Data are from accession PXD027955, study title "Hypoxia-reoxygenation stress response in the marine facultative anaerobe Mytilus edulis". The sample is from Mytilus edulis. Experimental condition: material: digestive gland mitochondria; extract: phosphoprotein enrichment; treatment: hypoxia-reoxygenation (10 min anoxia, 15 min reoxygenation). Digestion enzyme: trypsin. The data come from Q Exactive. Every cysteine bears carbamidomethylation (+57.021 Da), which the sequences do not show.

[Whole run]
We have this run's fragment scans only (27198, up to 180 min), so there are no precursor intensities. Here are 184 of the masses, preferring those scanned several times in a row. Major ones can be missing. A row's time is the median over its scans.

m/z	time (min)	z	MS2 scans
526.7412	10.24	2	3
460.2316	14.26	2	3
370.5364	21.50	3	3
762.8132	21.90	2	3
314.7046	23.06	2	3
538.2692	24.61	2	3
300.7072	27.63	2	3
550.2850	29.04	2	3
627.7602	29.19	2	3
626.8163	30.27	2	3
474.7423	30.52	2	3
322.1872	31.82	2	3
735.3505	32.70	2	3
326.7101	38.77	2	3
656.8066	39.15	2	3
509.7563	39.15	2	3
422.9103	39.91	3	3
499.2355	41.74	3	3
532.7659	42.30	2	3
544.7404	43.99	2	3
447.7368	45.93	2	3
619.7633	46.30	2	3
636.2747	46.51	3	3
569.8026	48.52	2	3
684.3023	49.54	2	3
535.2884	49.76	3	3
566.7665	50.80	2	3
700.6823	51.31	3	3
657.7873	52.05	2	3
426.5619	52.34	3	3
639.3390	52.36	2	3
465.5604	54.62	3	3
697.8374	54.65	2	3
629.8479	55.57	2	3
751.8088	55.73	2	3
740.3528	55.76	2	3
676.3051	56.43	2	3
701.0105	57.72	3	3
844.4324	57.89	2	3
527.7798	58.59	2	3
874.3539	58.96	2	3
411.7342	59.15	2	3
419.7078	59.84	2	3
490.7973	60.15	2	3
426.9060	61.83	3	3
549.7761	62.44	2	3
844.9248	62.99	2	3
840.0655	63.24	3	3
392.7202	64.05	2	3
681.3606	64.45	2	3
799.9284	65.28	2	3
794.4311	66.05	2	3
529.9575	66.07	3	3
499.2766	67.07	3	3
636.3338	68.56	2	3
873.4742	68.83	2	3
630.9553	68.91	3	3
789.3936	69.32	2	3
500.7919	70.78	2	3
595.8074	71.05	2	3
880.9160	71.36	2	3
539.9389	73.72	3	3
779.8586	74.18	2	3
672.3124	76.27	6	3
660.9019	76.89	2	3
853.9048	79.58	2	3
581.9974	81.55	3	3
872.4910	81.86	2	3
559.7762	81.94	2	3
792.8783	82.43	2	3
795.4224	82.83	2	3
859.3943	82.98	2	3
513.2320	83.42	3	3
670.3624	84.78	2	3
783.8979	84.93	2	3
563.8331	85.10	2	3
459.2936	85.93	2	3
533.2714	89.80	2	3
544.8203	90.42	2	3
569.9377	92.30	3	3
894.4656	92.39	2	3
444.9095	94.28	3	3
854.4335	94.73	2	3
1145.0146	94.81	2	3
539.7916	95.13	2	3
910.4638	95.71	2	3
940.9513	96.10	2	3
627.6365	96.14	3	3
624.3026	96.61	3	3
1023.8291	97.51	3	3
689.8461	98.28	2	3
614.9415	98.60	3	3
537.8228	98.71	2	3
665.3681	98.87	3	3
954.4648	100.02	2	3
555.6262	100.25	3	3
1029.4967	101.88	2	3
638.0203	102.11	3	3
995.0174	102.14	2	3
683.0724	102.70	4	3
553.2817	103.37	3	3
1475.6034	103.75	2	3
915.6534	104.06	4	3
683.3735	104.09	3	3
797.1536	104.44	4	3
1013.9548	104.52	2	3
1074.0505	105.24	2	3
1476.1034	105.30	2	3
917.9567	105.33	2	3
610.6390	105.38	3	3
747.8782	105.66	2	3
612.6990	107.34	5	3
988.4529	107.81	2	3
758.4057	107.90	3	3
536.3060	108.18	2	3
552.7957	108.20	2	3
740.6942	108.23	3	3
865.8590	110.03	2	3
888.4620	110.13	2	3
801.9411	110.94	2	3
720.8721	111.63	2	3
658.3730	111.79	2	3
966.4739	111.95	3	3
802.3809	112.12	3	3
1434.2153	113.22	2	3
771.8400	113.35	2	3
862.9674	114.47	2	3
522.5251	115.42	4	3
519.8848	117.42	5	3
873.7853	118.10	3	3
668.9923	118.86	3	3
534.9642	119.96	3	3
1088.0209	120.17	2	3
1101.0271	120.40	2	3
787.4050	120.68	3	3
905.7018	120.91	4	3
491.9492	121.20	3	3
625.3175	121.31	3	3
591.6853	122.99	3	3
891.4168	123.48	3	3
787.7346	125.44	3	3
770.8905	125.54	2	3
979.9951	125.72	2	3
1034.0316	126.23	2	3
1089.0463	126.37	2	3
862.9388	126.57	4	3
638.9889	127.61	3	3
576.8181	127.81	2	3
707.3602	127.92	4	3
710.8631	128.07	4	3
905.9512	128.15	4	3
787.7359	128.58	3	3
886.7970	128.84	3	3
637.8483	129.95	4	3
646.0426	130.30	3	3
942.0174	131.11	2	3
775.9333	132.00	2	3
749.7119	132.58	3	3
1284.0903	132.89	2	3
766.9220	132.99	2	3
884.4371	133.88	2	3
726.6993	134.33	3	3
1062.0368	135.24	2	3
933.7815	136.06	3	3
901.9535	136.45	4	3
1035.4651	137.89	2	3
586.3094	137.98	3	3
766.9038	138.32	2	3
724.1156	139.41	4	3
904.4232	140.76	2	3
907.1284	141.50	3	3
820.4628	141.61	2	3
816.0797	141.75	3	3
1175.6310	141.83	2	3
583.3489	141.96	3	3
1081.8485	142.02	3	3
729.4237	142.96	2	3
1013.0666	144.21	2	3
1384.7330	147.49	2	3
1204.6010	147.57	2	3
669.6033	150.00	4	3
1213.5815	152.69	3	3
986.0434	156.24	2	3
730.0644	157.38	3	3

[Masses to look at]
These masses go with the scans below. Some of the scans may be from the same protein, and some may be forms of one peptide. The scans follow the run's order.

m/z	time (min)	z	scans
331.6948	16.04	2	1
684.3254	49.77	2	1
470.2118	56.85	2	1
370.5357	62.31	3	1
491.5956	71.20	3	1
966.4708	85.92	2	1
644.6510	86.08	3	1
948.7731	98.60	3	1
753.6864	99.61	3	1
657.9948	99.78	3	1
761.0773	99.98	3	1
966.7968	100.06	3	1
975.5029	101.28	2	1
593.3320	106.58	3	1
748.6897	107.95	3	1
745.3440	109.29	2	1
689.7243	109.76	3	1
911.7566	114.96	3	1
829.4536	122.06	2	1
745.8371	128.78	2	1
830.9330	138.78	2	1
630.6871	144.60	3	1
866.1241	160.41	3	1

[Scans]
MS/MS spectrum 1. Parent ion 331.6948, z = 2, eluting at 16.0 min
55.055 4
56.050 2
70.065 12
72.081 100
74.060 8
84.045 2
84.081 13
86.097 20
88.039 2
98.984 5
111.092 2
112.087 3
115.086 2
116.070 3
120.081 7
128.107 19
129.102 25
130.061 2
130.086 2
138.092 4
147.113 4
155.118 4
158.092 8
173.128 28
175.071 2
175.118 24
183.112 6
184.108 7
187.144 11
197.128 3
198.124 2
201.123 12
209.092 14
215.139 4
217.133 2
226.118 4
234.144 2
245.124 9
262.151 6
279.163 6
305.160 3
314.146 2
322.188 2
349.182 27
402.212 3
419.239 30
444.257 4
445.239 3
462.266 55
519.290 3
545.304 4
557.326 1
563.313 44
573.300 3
Best match: no reliable match

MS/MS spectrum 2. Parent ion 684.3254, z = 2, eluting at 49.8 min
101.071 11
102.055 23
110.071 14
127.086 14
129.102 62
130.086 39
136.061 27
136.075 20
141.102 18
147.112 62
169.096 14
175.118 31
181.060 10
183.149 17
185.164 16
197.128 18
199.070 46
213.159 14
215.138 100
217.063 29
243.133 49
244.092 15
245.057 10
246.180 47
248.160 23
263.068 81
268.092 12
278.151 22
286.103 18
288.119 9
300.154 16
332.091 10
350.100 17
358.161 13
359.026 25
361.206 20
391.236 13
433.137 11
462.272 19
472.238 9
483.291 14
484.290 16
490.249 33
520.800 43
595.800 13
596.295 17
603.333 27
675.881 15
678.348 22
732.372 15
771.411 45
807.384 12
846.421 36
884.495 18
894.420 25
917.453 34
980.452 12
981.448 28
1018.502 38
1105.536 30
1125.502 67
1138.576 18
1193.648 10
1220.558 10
Best match: LEGSSSESEALMK (confidence 0.90)
Protein: Polypeptide N-acetylgalactosaminyltransferase (MEDL_39365, A0A8S3T3A1)
Fragment ions:
  102.06 immonium E
  129.10 y1-H2O
  130.09 y1-NH3
  147.11 y1
  215.14 a2
  243.13 b2
  278.15 y2
  288.12 internal SEA
  300.15 b3
  391.24 y3
  462.27 y4
  678.35 y6
  807.38 y7
  894.42 y8
  981.45 y9
  1125.50 y11
Probable co-eluting peptide: M(ox)DSTANEIEDVK (2+, m/z 684.30): y2 246.18, b2 263.07, b3 350.10, y3 361.21, y4 490.25, y5 603.33, y6 732.37, y7 846.42, y8 917.45, y9 1018.50, y10 1105.54, y11 1220.56

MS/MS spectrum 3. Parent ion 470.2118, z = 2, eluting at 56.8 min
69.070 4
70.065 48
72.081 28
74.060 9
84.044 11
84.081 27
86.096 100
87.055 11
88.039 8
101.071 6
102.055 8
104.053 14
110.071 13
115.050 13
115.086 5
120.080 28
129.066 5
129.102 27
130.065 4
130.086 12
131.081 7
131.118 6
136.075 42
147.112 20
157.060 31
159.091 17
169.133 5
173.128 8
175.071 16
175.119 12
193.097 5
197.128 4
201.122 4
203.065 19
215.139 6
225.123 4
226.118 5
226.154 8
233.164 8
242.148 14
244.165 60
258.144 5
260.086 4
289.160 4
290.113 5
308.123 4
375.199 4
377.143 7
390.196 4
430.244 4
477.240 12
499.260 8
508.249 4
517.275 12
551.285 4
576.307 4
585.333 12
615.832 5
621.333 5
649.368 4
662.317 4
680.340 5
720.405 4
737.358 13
Best match: SDGYSWPK (confidence 0.99)
Protein: DNASE2 (MEDL_49018, A0A8S3TYD3)
Fragment ions:
  70.07 immonium P
  84.08 immonium K-NH3
  88.04 immonium D
  129.10 y1-H2O
  130.09 y1-NH3
  136.08 immonium Y
  147.11 y1
  159.09 immonium W
  175.07 a2
  203.07 b2
  226.15 y2-H2O
  244.17 y2
  260.09 b3
  290.11 internal GYS-H2O
  308.12 internal GYS
  430.24 y3
  499.26 y4-H2O
  517.28 y4
  680.34 y5
  737.36 y6

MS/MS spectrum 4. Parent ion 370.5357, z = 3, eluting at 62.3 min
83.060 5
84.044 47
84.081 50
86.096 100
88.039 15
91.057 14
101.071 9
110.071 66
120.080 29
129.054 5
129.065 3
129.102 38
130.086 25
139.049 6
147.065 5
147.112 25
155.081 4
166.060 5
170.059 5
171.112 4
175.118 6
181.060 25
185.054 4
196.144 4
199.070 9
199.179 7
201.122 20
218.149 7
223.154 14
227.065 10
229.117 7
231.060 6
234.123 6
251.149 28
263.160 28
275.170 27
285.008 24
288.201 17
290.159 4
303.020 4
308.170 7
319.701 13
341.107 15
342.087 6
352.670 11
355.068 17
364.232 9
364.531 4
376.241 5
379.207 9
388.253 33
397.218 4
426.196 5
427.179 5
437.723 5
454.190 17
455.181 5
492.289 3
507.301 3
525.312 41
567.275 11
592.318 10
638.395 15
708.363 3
Best match: QDDLIHLGAK (confidence 0.99)
Protein: Inactive rhomboid protein 2 (MEDL_40396, A0A8S3T0R8)
Fragment ions:
  84.04 immonium Q-NH3
  84.08 immonium K-NH3
  86.10 immonium L/I
  88.04 immonium D
  101.07 a1
  110.07 immonium H
  129.07 internal GA
  129.10 y1-H2O
  130.09 y1-NH3
  147.11 y1
  171.11 internal LG
  201.12 y2-NH3
  218.15 y2
  223.15 internal IH-CO
  227.07 b2-NH3
  229.12 internal DL
  231.06 internal DD
  251.15 internal IH
  263.16 y5++
  275.17 y3
  308.17 internal HLG
  319.70 y6++
  341.11 b3-H2O
  342.09 b3-NH3
  352.67 b6-H2O++
  364.23 internal LIH
  364.53 prec-H2O+++
  376.24 y7++
  379.21 internal HLGA
  388.25 y4
  437.72 b8-H2O++
  454.19 b4-H2O
  525.31 y5
  567.28 b5-H2O
  638.40 y6

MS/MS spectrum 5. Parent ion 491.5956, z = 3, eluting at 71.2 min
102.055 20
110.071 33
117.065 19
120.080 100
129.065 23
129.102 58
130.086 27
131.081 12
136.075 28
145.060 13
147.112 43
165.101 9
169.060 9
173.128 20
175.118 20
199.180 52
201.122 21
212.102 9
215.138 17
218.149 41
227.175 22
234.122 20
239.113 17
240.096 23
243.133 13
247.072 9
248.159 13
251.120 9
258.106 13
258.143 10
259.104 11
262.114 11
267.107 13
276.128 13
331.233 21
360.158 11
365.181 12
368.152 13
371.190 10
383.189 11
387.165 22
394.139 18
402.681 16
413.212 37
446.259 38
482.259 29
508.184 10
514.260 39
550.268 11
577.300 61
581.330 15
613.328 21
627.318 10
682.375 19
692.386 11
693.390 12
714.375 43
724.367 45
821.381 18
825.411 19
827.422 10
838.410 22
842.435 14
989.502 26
Best match: ILEQFQTVTHEK (confidence 0.99)
Protein: ABC-type glutathione-S-conjugate transporter (MEDL_3617, A0A8S3PYI9)
Fragment ions:
  102.06 immonium E
  110.07 immonium H
  120.08 immonium F
  129.10 y1-H2O
  130.09 y1-NH3
  147.11 y1
  199.18 a2
  227.18 b2
  258.14 y2-H2O
  368.15 internal THE
  371.19 internal LEQ
  413.21 y3
  514.26 y4
  613.33 y5
  714.38 y6
  825.41 y7-NH3
  842.44 y7
  989.50 y8
Probable co-eluting peptide: GSNFMDIAK (2+, m/z 491.74): b2 145.06, y2 218.15, b3 259.10, y3 331.23, y4 446.26, y5 577.30, y6 724.37, y7 838.41

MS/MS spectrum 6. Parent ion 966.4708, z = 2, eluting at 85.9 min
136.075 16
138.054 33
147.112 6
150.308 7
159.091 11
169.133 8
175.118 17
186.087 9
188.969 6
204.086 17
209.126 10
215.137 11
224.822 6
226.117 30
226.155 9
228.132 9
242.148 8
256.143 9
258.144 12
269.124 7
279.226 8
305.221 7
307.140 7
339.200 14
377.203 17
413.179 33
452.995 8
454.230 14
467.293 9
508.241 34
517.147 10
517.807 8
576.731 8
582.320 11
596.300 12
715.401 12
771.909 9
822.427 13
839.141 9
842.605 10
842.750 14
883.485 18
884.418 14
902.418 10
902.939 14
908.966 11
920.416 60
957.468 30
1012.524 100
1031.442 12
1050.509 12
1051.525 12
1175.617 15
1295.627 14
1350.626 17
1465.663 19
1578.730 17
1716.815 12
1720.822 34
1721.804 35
Best match: KPQLDTSIEPWEMTEK (confidence 0.99)
Protein: SELENBP1 (MEDL_16819, A0A8S3R0G6)
Fragment ions:
  147.11 y1
  159.09 immonium W
  209.13 b2-NH3
  226.12 internal PQ
  226.16 b2
  242.15 internal QL
  258.14 y2-H2O
  339.20 internal PQL
  377.20 y3
  413.18 internal EPW
  454.23 internal PQLD
  467.29 b4
  508.24 y4
  582.32 b5
  883.49 b8
  884.42 b15-H2O++
  902.42 y15++
  920.42 y7
  957.47 prec-H2O++
  1012.52 b9
  1031.44 y8-H2O
  1350.63 y11
  1465.66 y12
  1578.73 y13

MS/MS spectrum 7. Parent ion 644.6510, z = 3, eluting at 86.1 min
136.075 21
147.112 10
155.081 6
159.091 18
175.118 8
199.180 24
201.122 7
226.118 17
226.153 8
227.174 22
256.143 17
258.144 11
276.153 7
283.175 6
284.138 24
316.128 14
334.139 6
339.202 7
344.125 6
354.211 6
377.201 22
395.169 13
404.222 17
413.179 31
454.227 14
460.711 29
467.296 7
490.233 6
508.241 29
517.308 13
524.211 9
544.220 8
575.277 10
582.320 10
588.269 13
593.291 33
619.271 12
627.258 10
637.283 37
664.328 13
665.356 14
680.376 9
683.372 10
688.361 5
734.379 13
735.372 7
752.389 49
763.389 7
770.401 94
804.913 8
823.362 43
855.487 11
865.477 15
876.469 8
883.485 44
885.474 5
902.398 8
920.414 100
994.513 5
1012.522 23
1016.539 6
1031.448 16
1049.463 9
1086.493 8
The same neutral mass as scan 6, in a different charge state and at about the same time. Shared peaks include scan 6's b4, b5, b8, b9, y1, y3, y4 and y7.
Best match: KPQLDTSIEPWEMTEK (confidence 0.99)
Protein: SELENBP1 (MEDL_16819, A0A8S3R0G6)
Fragment ions:
  147.11 y1
  159.09 immonium W
  201.12 internal SI
  226.12 internal PQ
  226.15 b2
  256.14 internal PW-CO
  258.14 y2-H2O
  276.15 y2
  284.14 internal PW
  316.13 internal WE
  339.20 internal PQL
  354.21 b3
  377.20 y3
  395.17 internal EPW-H2O
  413.18 internal EPW
  454.23 internal PQLD
  460.71 y7++
  467.30 b4
  490.23 y4-H2O
  508.24 y4
  544.22 internal PWEM
  582.32 b5
  619.27 y5-H2O
  637.28 y5
  665.36 b6-H2O
  683.37 b6
  752.39 b7-H2O
  770.40 b7
  823.36 y6
  855.49 a8
  865.48 b8-H2O
  883.49 b8
  902.40 y7-H2O
  920.41 y7
  994.51 b9-H2O
  1012.52 b9
  1031.45 y8-H2O
  1049.46 y8

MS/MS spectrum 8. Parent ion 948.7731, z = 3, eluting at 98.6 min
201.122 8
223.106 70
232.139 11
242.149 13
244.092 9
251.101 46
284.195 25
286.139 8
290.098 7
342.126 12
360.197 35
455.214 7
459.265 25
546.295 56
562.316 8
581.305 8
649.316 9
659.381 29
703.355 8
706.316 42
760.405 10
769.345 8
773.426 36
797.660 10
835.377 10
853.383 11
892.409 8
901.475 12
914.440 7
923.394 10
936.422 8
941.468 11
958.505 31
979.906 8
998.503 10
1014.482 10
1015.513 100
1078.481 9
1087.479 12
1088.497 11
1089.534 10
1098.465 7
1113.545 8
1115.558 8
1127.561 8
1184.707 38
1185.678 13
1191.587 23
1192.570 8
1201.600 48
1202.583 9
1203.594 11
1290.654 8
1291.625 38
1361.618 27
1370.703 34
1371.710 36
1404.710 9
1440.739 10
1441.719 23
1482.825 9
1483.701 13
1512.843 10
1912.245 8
Best match: SYVEGLADKLDYECGEGGQNLSVGQR (confidence 0.99)
Protein: ABC-type glutathione-S-conjugate transporter (MEDL_3617, A0A8S3PYI9)
Fragment ions:
  201.12 internal LS
  223.11 a2
  242.15 internal GLA
  244.09 internal GEG
  251.10 b2
  286.14 internal VEG
  360.20 y3
  459.27 y4
  546.30 y5
  649.32 b6
  659.38 y6
  773.43 y7
  835.38 b8
  901.48 y8
  941.47 y9-NH3
  958.51 y9
  998.50 y10-NH3
  1015.51 y10
  1191.59 b11
  1201.60 y12
  1361.62 y13
  1483.70 b13

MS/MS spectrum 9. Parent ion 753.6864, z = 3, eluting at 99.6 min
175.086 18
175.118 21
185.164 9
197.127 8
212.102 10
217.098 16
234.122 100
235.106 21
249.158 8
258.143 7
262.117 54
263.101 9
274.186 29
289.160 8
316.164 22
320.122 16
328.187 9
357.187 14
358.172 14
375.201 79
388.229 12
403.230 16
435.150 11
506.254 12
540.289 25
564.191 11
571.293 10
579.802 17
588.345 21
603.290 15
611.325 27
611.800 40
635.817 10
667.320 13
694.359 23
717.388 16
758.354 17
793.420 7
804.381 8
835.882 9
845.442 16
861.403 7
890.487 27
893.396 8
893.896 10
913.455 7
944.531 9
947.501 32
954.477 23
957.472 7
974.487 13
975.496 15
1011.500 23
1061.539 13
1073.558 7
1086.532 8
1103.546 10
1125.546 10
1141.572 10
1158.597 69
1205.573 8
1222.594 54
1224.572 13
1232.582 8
Best match: NFLVDFGDEPNGPVM(ox)AHEVR (confidence 0.99)
Protein: SELENBP1 (MEDL_16819, A0A8S3R0G6)
Fragment ions:
  175.12 y1
  197.13 internal PV
  212.10 internal PN
  234.12 a2
  235.11 internal DF-CO
  262.12 b2
  263.10 internal DF
  274.19 y2
  320.12 internal DFG
  328.19 internal LVD
  357.19 b3-H2O
  358.17 b3-NH3
  375.20 b3
  403.23 y3
  435.15 internal DFGD
  506.25 y9++
  540.29 y4
  579.80 y11-CH4SO++
  603.29 y11-NH3++
  611.33 y5
  611.80 y11++
  667.32 y12-H2O++
  694.36 y6-CH4SO
  758.35 y6
  835.88 y15++
  893.40 y16++
  893.90 y16++ iso1
  947.50 y9-CH4SO
  954.48 y8
  1011.50 y9
  1061.54 y10-CH4SO
  1125.55 y10
  1158.60 y11-CH4SO
  1205.57 y11-NH3
  1222.59 y11

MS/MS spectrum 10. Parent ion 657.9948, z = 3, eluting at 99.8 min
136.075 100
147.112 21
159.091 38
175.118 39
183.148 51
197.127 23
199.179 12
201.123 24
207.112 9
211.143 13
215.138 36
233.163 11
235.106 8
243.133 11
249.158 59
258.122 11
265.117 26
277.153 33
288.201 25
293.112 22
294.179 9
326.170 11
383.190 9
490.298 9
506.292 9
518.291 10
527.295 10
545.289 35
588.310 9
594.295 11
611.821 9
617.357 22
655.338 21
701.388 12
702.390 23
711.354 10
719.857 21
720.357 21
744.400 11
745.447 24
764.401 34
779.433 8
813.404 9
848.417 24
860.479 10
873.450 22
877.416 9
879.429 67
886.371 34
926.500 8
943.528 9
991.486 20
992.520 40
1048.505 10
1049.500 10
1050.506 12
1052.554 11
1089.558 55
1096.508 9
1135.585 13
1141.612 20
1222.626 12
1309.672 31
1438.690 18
Best match: LYAWESSFQDKVTEIR (confidence 0.99)
Protein: ABC-type glutathione-S-conjugate transporter (MEDL_3617, A0A8S3PYI9)
Fragment ions:
  136.08 immonium Y
  159.09 immonium W
  175.12 y1
  249.16 a2
  277.15 b2
  288.20 y2
  518.29 y4
  611.82 y10++
  617.36 y5
  655.34 y11++
  719.86 y12++
  720.36 y12++ iso1
  745.45 y6
  848.42 y14++
  860.48 y7
  1222.63 y10
  1309.67 y11

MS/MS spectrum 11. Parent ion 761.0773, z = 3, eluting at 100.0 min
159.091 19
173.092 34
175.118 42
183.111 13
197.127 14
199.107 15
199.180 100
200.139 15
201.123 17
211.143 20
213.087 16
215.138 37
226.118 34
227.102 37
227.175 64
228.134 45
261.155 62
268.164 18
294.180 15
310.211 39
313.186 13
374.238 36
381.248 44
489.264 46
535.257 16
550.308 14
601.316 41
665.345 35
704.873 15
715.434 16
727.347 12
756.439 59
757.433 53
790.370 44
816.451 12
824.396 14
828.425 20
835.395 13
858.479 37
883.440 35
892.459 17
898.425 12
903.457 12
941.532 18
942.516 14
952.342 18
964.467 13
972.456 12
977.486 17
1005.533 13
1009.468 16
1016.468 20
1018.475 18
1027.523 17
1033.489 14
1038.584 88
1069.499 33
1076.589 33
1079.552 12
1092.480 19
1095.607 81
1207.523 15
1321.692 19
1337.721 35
Best match: LLTAVQMADN(deam)KGPPEIIDLNK (confidence 0.60); or LLTAVQMADNKGPPEIIDLNK picked at isotope +1 (confidence 0.20); or LLTAVQ(deam)MADNKGPPEIIDLNK (confidence 0.05)
Protein: MTMR10_11_12 (MEDL_19176, A0A8S3RDG2)
Fragment ions under the best match:
  173.09 internal TA
  197.13 internal LT-H2O
  199.11 internal PE-CO
  199.18 a2
  200.14 internal VQ-CO
  215.14 internal LT
  227.10 internal PE
  227.18 b2
  228.13 internal VQ
  261.16 y2
  310.21 b3-H2O
  374.24 y3
  381.25 b4-H2O
  489.26 y4
  715.43 y6
  757.43 b7
  828.43 y15++
  883.44 y16-H2O++
  892.46 y16++
  941.53 y8
  977.49 y18++
  1038.58 y9
  1095.61 y10
  1321.69 y12-NH3

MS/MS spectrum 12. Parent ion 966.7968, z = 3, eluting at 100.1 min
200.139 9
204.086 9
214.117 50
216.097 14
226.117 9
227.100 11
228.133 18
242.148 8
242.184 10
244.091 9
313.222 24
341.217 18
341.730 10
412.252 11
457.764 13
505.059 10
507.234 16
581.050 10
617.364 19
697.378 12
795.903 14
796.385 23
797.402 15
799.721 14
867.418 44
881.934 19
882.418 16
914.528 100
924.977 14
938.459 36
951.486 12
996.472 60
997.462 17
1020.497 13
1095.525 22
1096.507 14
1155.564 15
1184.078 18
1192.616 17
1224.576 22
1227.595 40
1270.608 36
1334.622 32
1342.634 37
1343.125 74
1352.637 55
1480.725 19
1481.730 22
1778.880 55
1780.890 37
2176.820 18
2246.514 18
Best match: unknown

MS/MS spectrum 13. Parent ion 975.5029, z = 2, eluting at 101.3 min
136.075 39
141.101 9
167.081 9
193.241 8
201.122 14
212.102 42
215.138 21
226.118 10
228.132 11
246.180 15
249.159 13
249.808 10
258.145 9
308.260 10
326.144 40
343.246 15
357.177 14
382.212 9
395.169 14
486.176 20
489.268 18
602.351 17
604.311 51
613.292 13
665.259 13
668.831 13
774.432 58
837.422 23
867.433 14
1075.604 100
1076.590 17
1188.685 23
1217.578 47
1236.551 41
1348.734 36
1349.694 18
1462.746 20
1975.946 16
Best match: YLPNNCITSIATLENVK (confidence 0.99)
Protein: RUN domain-containing protein 3A,RUN domain-containing protein 3B (MEDL_37965, A0A8S3SVL1)
Fragment ions:
  136.08 immonium Y
  201.12 internal SI
  212.10 internal PN
  215.14 internal IT
  246.18 y2
  249.16 a2
  326.14 internal PNN
  357.18 internal LEN
  486.18 internal PNNC
  489.27 y4
  602.35 y5
  774.43 y7
  837.42 y15++
  1075.60 y10
  1188.69 y11
  1348.73 y12
  1462.75 y13

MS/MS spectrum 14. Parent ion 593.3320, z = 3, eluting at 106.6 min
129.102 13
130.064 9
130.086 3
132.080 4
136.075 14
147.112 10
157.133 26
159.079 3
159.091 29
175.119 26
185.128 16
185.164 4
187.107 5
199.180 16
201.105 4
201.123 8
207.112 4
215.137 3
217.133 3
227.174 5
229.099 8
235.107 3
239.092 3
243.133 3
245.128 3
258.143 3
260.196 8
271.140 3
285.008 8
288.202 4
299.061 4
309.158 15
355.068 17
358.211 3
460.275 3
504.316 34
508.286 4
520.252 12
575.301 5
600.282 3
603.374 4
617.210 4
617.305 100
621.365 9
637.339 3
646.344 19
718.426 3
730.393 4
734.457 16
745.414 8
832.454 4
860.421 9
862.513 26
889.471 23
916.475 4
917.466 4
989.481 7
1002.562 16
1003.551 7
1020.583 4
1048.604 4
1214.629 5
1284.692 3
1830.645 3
Best match: ILVTHGIQWLPMVDR (confidence 0.99)
Protein: ABC-type glutathione-S-conjugate transporter (MEDL_3617, A0A8S3PYI9)
Fragment ions:
  159.09 immonium W
  175.12 y1
  199.18 a2
  201.11 internal PM-CO
  201.12 internal VT
  227.17 b2
  229.10 internal PM
  309.16 y5++
  520.25 y4
  600.28 y5-NH3
  617.31 y5
  621.37 b6
  730.39 y6
  734.46 b7
  862.51 b8
  916.48 y7
  1048.60 b9
  1214.63 y10

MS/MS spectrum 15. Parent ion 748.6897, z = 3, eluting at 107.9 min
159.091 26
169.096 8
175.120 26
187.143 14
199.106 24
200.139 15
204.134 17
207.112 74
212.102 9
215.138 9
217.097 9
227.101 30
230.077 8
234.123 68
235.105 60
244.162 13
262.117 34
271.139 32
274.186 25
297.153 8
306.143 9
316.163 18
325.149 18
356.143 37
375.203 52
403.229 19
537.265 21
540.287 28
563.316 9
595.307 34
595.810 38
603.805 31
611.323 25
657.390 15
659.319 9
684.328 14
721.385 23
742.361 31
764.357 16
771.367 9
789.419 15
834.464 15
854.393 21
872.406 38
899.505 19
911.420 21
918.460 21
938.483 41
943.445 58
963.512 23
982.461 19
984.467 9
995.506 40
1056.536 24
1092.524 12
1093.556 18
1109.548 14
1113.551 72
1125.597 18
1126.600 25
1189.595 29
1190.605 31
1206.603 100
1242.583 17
Best match: NFLVDFGDEPNGPVMAHEVR picked at isotope +1 (confidence 0.99)
Protein: SELENBP1 (MEDL_16819, A0A8S3R0G6)
Fragment ions:
  175.12 y1
  234.12 a2
  262.12 b2
  274.19 y2
  375.20 b3
  403.23 y3
  540.29 y4
  603.81 y11++
  611.32 y5
  659.32 y12-H2O++
  742.36 y6
  938.48 y8
  982.46 y18-H2O++
  995.51 y9
  1092.52 y10-NH3
  1109.55 y10
  1206.60 y11

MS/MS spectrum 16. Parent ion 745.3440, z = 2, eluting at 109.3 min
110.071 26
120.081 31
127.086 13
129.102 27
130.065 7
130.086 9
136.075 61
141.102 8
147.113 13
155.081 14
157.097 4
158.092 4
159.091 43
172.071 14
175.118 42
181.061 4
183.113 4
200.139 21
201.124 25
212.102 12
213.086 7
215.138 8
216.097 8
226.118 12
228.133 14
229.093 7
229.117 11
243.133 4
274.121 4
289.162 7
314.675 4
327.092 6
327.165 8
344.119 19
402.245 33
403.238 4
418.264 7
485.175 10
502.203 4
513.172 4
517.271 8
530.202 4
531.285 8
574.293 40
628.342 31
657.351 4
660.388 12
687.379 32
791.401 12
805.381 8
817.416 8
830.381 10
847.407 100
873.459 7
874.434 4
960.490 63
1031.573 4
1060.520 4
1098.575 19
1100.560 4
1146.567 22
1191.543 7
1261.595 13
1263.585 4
Best match: NGGDWLCIGDINR (confidence 0.99)
Protein: DNASE2 (MEDL_49018, A0A8S3TYD3)
Fragment ions:
  158.09 y1-NH3
  159.09 immonium W
  172.07 b2
  175.12 y1
  200.14 internal IN-CO
  201.12 internal DI-CO
  228.13 internal IN
  229.09 b3
  229.12 internal DI
  274.12 internal LC
  289.16 y2
  327.09 b4-NH3
  344.12 b4
  402.25 y3
  502.20 a5
  513.17 b5-NH3
  517.27 y4
  530.20 b5
  574.29 y5
  687.38 y6
  830.38 y7-NH3
  847.41 y7
  960.49 y8
  1146.57 y9
  1261.60 y10

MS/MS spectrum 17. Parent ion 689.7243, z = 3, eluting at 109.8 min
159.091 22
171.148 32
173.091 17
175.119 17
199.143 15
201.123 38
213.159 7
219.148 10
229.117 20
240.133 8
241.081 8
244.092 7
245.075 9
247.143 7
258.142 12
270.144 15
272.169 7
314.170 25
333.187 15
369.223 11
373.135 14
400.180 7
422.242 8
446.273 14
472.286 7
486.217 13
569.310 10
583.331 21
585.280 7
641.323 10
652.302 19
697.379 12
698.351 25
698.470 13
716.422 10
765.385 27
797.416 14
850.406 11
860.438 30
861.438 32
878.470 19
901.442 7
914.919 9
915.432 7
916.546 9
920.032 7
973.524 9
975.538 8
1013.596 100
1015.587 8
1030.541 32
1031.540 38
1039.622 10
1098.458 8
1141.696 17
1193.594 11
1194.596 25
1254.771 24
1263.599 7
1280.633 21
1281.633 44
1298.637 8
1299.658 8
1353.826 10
Best match: VEDEQLVLKPSLSIELVR (confidence 0.90)
Protein: Inactive rhomboid protein 2 (MEDL_40396, A0A8S3T0R8)
Fragment ions:
  175.12 y1
  201.12 a2
  229.12 b2
  373.14 internal DEQ
  486.22 internal DEQL
  716.42 y6
  916.55 y8
  920.03 y16++
  975.54 y17-H2O++
  1013.60 y9
  1141.70 y10
  1254.77 y11
  1353.83 y12
Probable co-eluting peptide: VVDLNGWSYGIYNHISAR (3+, m/z 688.68): b2 199.14, b3 314.17, y3 333.19, y4 446.27, y5 583.33, y7 860.44, y8 973.52, y9 1030.54, y11 1280.63

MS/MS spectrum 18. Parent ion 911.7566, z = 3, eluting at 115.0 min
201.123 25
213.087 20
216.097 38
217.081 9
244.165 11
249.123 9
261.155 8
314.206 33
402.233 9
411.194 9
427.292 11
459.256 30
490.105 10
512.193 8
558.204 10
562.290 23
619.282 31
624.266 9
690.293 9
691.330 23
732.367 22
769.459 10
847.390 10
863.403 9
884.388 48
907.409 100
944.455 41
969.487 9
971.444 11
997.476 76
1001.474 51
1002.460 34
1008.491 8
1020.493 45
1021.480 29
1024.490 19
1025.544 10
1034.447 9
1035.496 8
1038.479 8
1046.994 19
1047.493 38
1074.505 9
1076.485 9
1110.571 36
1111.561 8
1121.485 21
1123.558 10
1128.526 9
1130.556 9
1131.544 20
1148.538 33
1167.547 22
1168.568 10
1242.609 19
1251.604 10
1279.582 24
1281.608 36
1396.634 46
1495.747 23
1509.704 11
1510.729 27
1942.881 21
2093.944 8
Best match: none found

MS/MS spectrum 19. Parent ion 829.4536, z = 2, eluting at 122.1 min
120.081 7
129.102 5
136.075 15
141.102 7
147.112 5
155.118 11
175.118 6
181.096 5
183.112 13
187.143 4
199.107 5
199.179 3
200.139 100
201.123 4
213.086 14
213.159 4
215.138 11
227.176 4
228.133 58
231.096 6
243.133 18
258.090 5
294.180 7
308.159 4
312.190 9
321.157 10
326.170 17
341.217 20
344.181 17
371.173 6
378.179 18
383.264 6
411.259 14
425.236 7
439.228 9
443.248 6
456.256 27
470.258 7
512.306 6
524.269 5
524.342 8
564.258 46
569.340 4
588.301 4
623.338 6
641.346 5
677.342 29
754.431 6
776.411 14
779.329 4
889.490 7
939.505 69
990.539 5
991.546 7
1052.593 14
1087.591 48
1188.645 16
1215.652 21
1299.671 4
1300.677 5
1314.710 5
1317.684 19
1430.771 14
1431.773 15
Best match: ETLVYIPCIIPPSR (confidence 0.99)
Protein: SELENBP1 (MEDL_16819, A0A8S3R0G6)
Fragment ions:
  136.08 immonium Y
  175.12 y1
  213.09 b2-H2O
  231.10 b2
  326.17 b3-H2O
  344.18 b3
  371.17 internal IPC
  425.24 b4-H2O
  439.23 y4-NH3
  443.25 b4
  456.26 y4
  470.26 y8++
  569.34 y5
  588.30 b5-H2O
  939.51 y8
  1052.59 y9
  1215.65 y10
  1314.71 y11

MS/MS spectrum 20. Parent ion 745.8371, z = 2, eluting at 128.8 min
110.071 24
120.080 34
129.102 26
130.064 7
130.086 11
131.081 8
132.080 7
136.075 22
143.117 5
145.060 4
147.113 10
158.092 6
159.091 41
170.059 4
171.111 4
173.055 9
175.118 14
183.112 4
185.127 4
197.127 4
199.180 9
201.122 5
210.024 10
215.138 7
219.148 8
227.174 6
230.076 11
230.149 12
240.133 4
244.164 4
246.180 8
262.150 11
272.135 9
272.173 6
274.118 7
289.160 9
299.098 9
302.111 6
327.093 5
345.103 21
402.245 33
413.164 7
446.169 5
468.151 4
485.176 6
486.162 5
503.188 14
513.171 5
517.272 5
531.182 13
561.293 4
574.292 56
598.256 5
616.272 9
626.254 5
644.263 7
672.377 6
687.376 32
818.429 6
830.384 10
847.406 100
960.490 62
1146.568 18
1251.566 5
Against scan 16, this peptide measures about 0.99 Da heavier. The peaks in common include that scan's y2, y3, y4, y5, y6, y7, y8 and y9. Shifted by that mass: that scan's b2 to 173.06, b3 to 230.08, b4 to 345.10, b5 to 531.18.
Best match: N(deam)GGDWLCIGDINR (confidence 0.99)
Protein: DNASE2 (MEDL_49018, A0A8S3TYD3)
Fragment ions:
  143.12 internal IG-CO
  145.06 a2
  158.09 y1-NH3
  159.09 immonium W
  171.11 internal IG
  173.06 b2
  175.12 y1
  230.08 b3
  272.14 y2-NH3
  274.12 internal LC
  289.16 y2
  302.11 internal DW
  327.09 b4-H2O
  345.10 b4
  402.25 y3
  446.17 internal CIGD
  503.19 a5
  513.17 b5-H2O
  517.27 y4
  531.18 b5
  574.29 y5
  616.27 a6
  626.25 b6-H2O
  644.26 b6
  687.38 y6
  830.38 y7-NH3
  847.41 y7
  960.49 y8
  1146.57 y9

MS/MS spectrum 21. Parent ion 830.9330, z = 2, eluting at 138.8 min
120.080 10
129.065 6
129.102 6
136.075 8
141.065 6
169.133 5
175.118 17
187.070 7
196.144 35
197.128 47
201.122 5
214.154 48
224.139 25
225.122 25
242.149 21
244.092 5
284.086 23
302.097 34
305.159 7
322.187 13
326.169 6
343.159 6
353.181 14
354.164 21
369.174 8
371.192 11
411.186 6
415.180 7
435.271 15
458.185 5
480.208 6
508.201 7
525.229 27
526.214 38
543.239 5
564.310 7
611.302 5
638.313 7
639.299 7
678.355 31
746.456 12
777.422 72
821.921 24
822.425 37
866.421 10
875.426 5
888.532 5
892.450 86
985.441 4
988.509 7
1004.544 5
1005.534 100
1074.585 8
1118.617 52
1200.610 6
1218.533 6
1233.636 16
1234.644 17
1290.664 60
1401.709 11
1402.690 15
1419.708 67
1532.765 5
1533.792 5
Best match: QLEGDILDVNEIFR (confidence 0.99)
Protein: STX7 (MEDL_38127, A0A8S3T341)
Fragment ions:
  120.08 immonium F
  175.12 y1
  187.07 internal EG
  214.15 a2
  224.14 b2-H2O
  225.12 b2-NH3
  242.15 b2
  244.09 internal NE
  284.09 internal EGD-H2O
  302.10 internal EGD
  305.16 y2-NH3
  322.19 y2
  343.16 internal VNE
  353.18 b3-H2O
  354.16 b3-NH3
  371.19 b3
  411.19 b4-NH3
  415.18 internal LEGD
  435.27 y3
  458.19 internal DVNE
  525.23 b5-H2O
  526.21 b5-NH3
  543.24 b5
  564.31 y4
  638.31 b6-H2O
  639.30 b6-NH3
  678.36 y5
  777.42 y6
  821.92 prec-H2O++
  822.43 prec-H2O++ iso1
  866.42 b8-H2O
  875.43 y7-NH3
  892.45 y7
  988.51 y8-NH3
  1005.53 y8
  1118.62 y9
  1233.64 y10
  1234.64 y10 iso1
  1290.66 y11
  1401.71 y12-H2O
  1402.69 y12-NH3
  1419.71 y12

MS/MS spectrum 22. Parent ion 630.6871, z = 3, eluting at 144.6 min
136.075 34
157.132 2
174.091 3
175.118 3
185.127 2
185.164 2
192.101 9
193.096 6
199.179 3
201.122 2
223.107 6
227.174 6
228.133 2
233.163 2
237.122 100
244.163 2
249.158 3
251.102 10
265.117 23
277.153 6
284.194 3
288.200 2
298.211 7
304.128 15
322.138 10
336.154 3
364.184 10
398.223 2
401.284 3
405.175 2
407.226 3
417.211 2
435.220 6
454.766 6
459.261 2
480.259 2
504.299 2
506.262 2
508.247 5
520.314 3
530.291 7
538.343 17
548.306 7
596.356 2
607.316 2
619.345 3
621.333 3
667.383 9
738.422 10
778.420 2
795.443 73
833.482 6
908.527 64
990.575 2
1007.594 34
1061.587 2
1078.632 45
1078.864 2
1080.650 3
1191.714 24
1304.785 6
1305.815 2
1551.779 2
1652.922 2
Best match: TYASYLLAVLGAEHLLR (confidence 0.99)
Protein: Ubiquinone biosynthesis O-methyltransferase, mitochondrial (MEDL_53020, A0A8S3UE40)
Fragment ions:
  136.08 immonium Y
  157.13 internal LA-CO
  175.12 y1
  185.13 internal LA
  199.18 internal LL-CO
  223.11 internal SY-CO
  227.17 internal LL
  237.12 a2
  249.16 internal YL-CO
  251.10 internal SY
  265.12 b2
  277.15 internal YL
  284.19 internal LAV
  288.20 y2
  298.21 internal LLA
  304.13 internal YAS-H2O
  322.14 internal YAS
  336.15 b3
  364.18 internal SYL
  398.22 y7++
  401.28 y3
  405.18 b4-H2O
  435.22 internal ASYL
  454.77 y8++
  504.30 y9++
  538.34 y4
  596.36 y11++
  667.38 y5
  738.42 y6
  778.42 y7-NH3
  795.44 y7
  908.53 y8
  990.58 y9-NH3
  1007.59 y9
  1078.63 y10
  1191.71 y11
  1304.79 y12

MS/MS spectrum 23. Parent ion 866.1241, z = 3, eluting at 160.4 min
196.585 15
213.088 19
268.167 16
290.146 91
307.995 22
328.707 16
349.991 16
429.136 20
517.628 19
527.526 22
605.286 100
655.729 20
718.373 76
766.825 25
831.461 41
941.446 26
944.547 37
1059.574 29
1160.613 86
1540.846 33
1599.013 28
Best match: VQNWALPDMPGLITDILLSLDDR picked at isotope +1 (confidence 0.85)
Protein: SELENBP1 (MEDL_16819, A0A8S3R0G6)
Fragment ions:
  213.09 internal PD
  268.17 internal PGL
  290.15 y2
  605.29 y5
  718.37 y6
  831.46 y7
  944.55 y8
  1059.57 y9
  1160.61 y10
  1540.85 y14

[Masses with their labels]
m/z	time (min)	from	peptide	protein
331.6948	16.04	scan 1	unassigned	-
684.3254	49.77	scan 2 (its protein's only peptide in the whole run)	LEGSSSESEALMK	Polypeptide N-acetylgalactosaminyltransferase (A0A8S3T3A1) (rests on one peptide)
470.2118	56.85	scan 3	SDGYSWPK	DNASE2 (A0A8S3TYD3)
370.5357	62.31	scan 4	QDDLIHLGAK	Inactive rhomboid protein 2 (A0A8S3T0R8)
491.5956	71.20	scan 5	ILEQFQTVTHEK	ABC-type glutathione-S-conjugate transporter (A0A8S3PYI9)
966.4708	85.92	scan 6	KPQLDTSIEPWEMTEK	SELENBP1 (A0A8S3R0G6)
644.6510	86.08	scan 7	KPQLDTSIEPWEMTEK	SELENBP1 (A0A8S3R0G6)
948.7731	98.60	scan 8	SYVEGLADKLDYECGEGGQNLSVGQR	ABC-type glutathione-S-conjugate transporter (A0A8S3PYI9)
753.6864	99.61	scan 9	NFLVDFGDEPNGPVM(ox)AHEVR	SELENBP1 (A0A8S3R0G6)
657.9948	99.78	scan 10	LYAWESSFQDKVTEIR	ABC-type glutathione-S-conjugate transporter (A0A8S3PYI9)
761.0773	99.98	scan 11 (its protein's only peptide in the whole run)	LLTAVQMADN(deam)KGPPEIIDLNK (modification uncertain)	MTMR10_11_12 (A0A8S3RDG2) (rests on one peptide)
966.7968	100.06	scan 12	unassigned	-
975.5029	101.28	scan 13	YLPNNCITSIATLENVK	RUN domain-containing protein 3A,RUN domain-containing protein 3B (A0A8S3SVL1)
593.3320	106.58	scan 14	ILVTHGIQWLPMVDR	ABC-type glutathione-S-conjugate transporter (A0A8S3PYI9)
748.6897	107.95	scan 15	NFLVDFGDEPNGPVMAHEVR picked at isotope +1	SELENBP1 (A0A8S3R0G6)
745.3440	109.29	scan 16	NGGDWLCIGDINR	DNASE2 (A0A8S3TYD3)
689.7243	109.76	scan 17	VEDEQLVLKPSLSIELVR	Inactive rhomboid protein 2 (A0A8S3T0R8)
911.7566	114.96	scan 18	unassigned	-
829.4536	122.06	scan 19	ETLVYIPCIIPPSR	SELENBP1 (A0A8S3R0G6)
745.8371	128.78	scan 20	N(deam)GGDWLCIGDINR	DNASE2 (A0A8S3TYD3)
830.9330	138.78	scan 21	QLEGDILDVNEIFR	STX7 (A0A8S3T341)
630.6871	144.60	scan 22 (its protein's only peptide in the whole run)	TYASYLLAVLGAEHLLR	Ubiquinone biosynthesis O-methyltransferase, mitochondrial (A0A8S3UE40) (rests on one peptide)
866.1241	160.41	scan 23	VQNWALPDMPGLITDILLSLDDR picked at isotope +1	SELENBP1 (A0A8S3R0G6)

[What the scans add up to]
- Scans 3, 16 and 20: 2 peptides of DNASE2 (MEDL_49018, A0A8S3TYD3). These scans cover residues 115-122 and 282-294 of its 333 residues.
- Scans 4 and 17: 2 peptides of Inactive rhomboid protein 2 (MEDL_40396, A0A8S3T0R8). These scans cover residues 288-305 and 318-327 of its 728 residues.
- Scans 5, 8, 10 and 14: 4 peptides of ABC-type glutathione-S-conjugate transporter (MEDL_3617, A0A8S3PYI9). These scans cover residues 166-181, 468-482, 540-551 and 1058-1083 of its 1181 residues.
- Scans 6, 7, 9, 15, 19 and 23: 4 peptides of SELENBP1 (MEDL_16819, A0A8S3R0G6). These scans cover residues 29-42, 121-136, 303-325 and 446-465 of its 486 residues.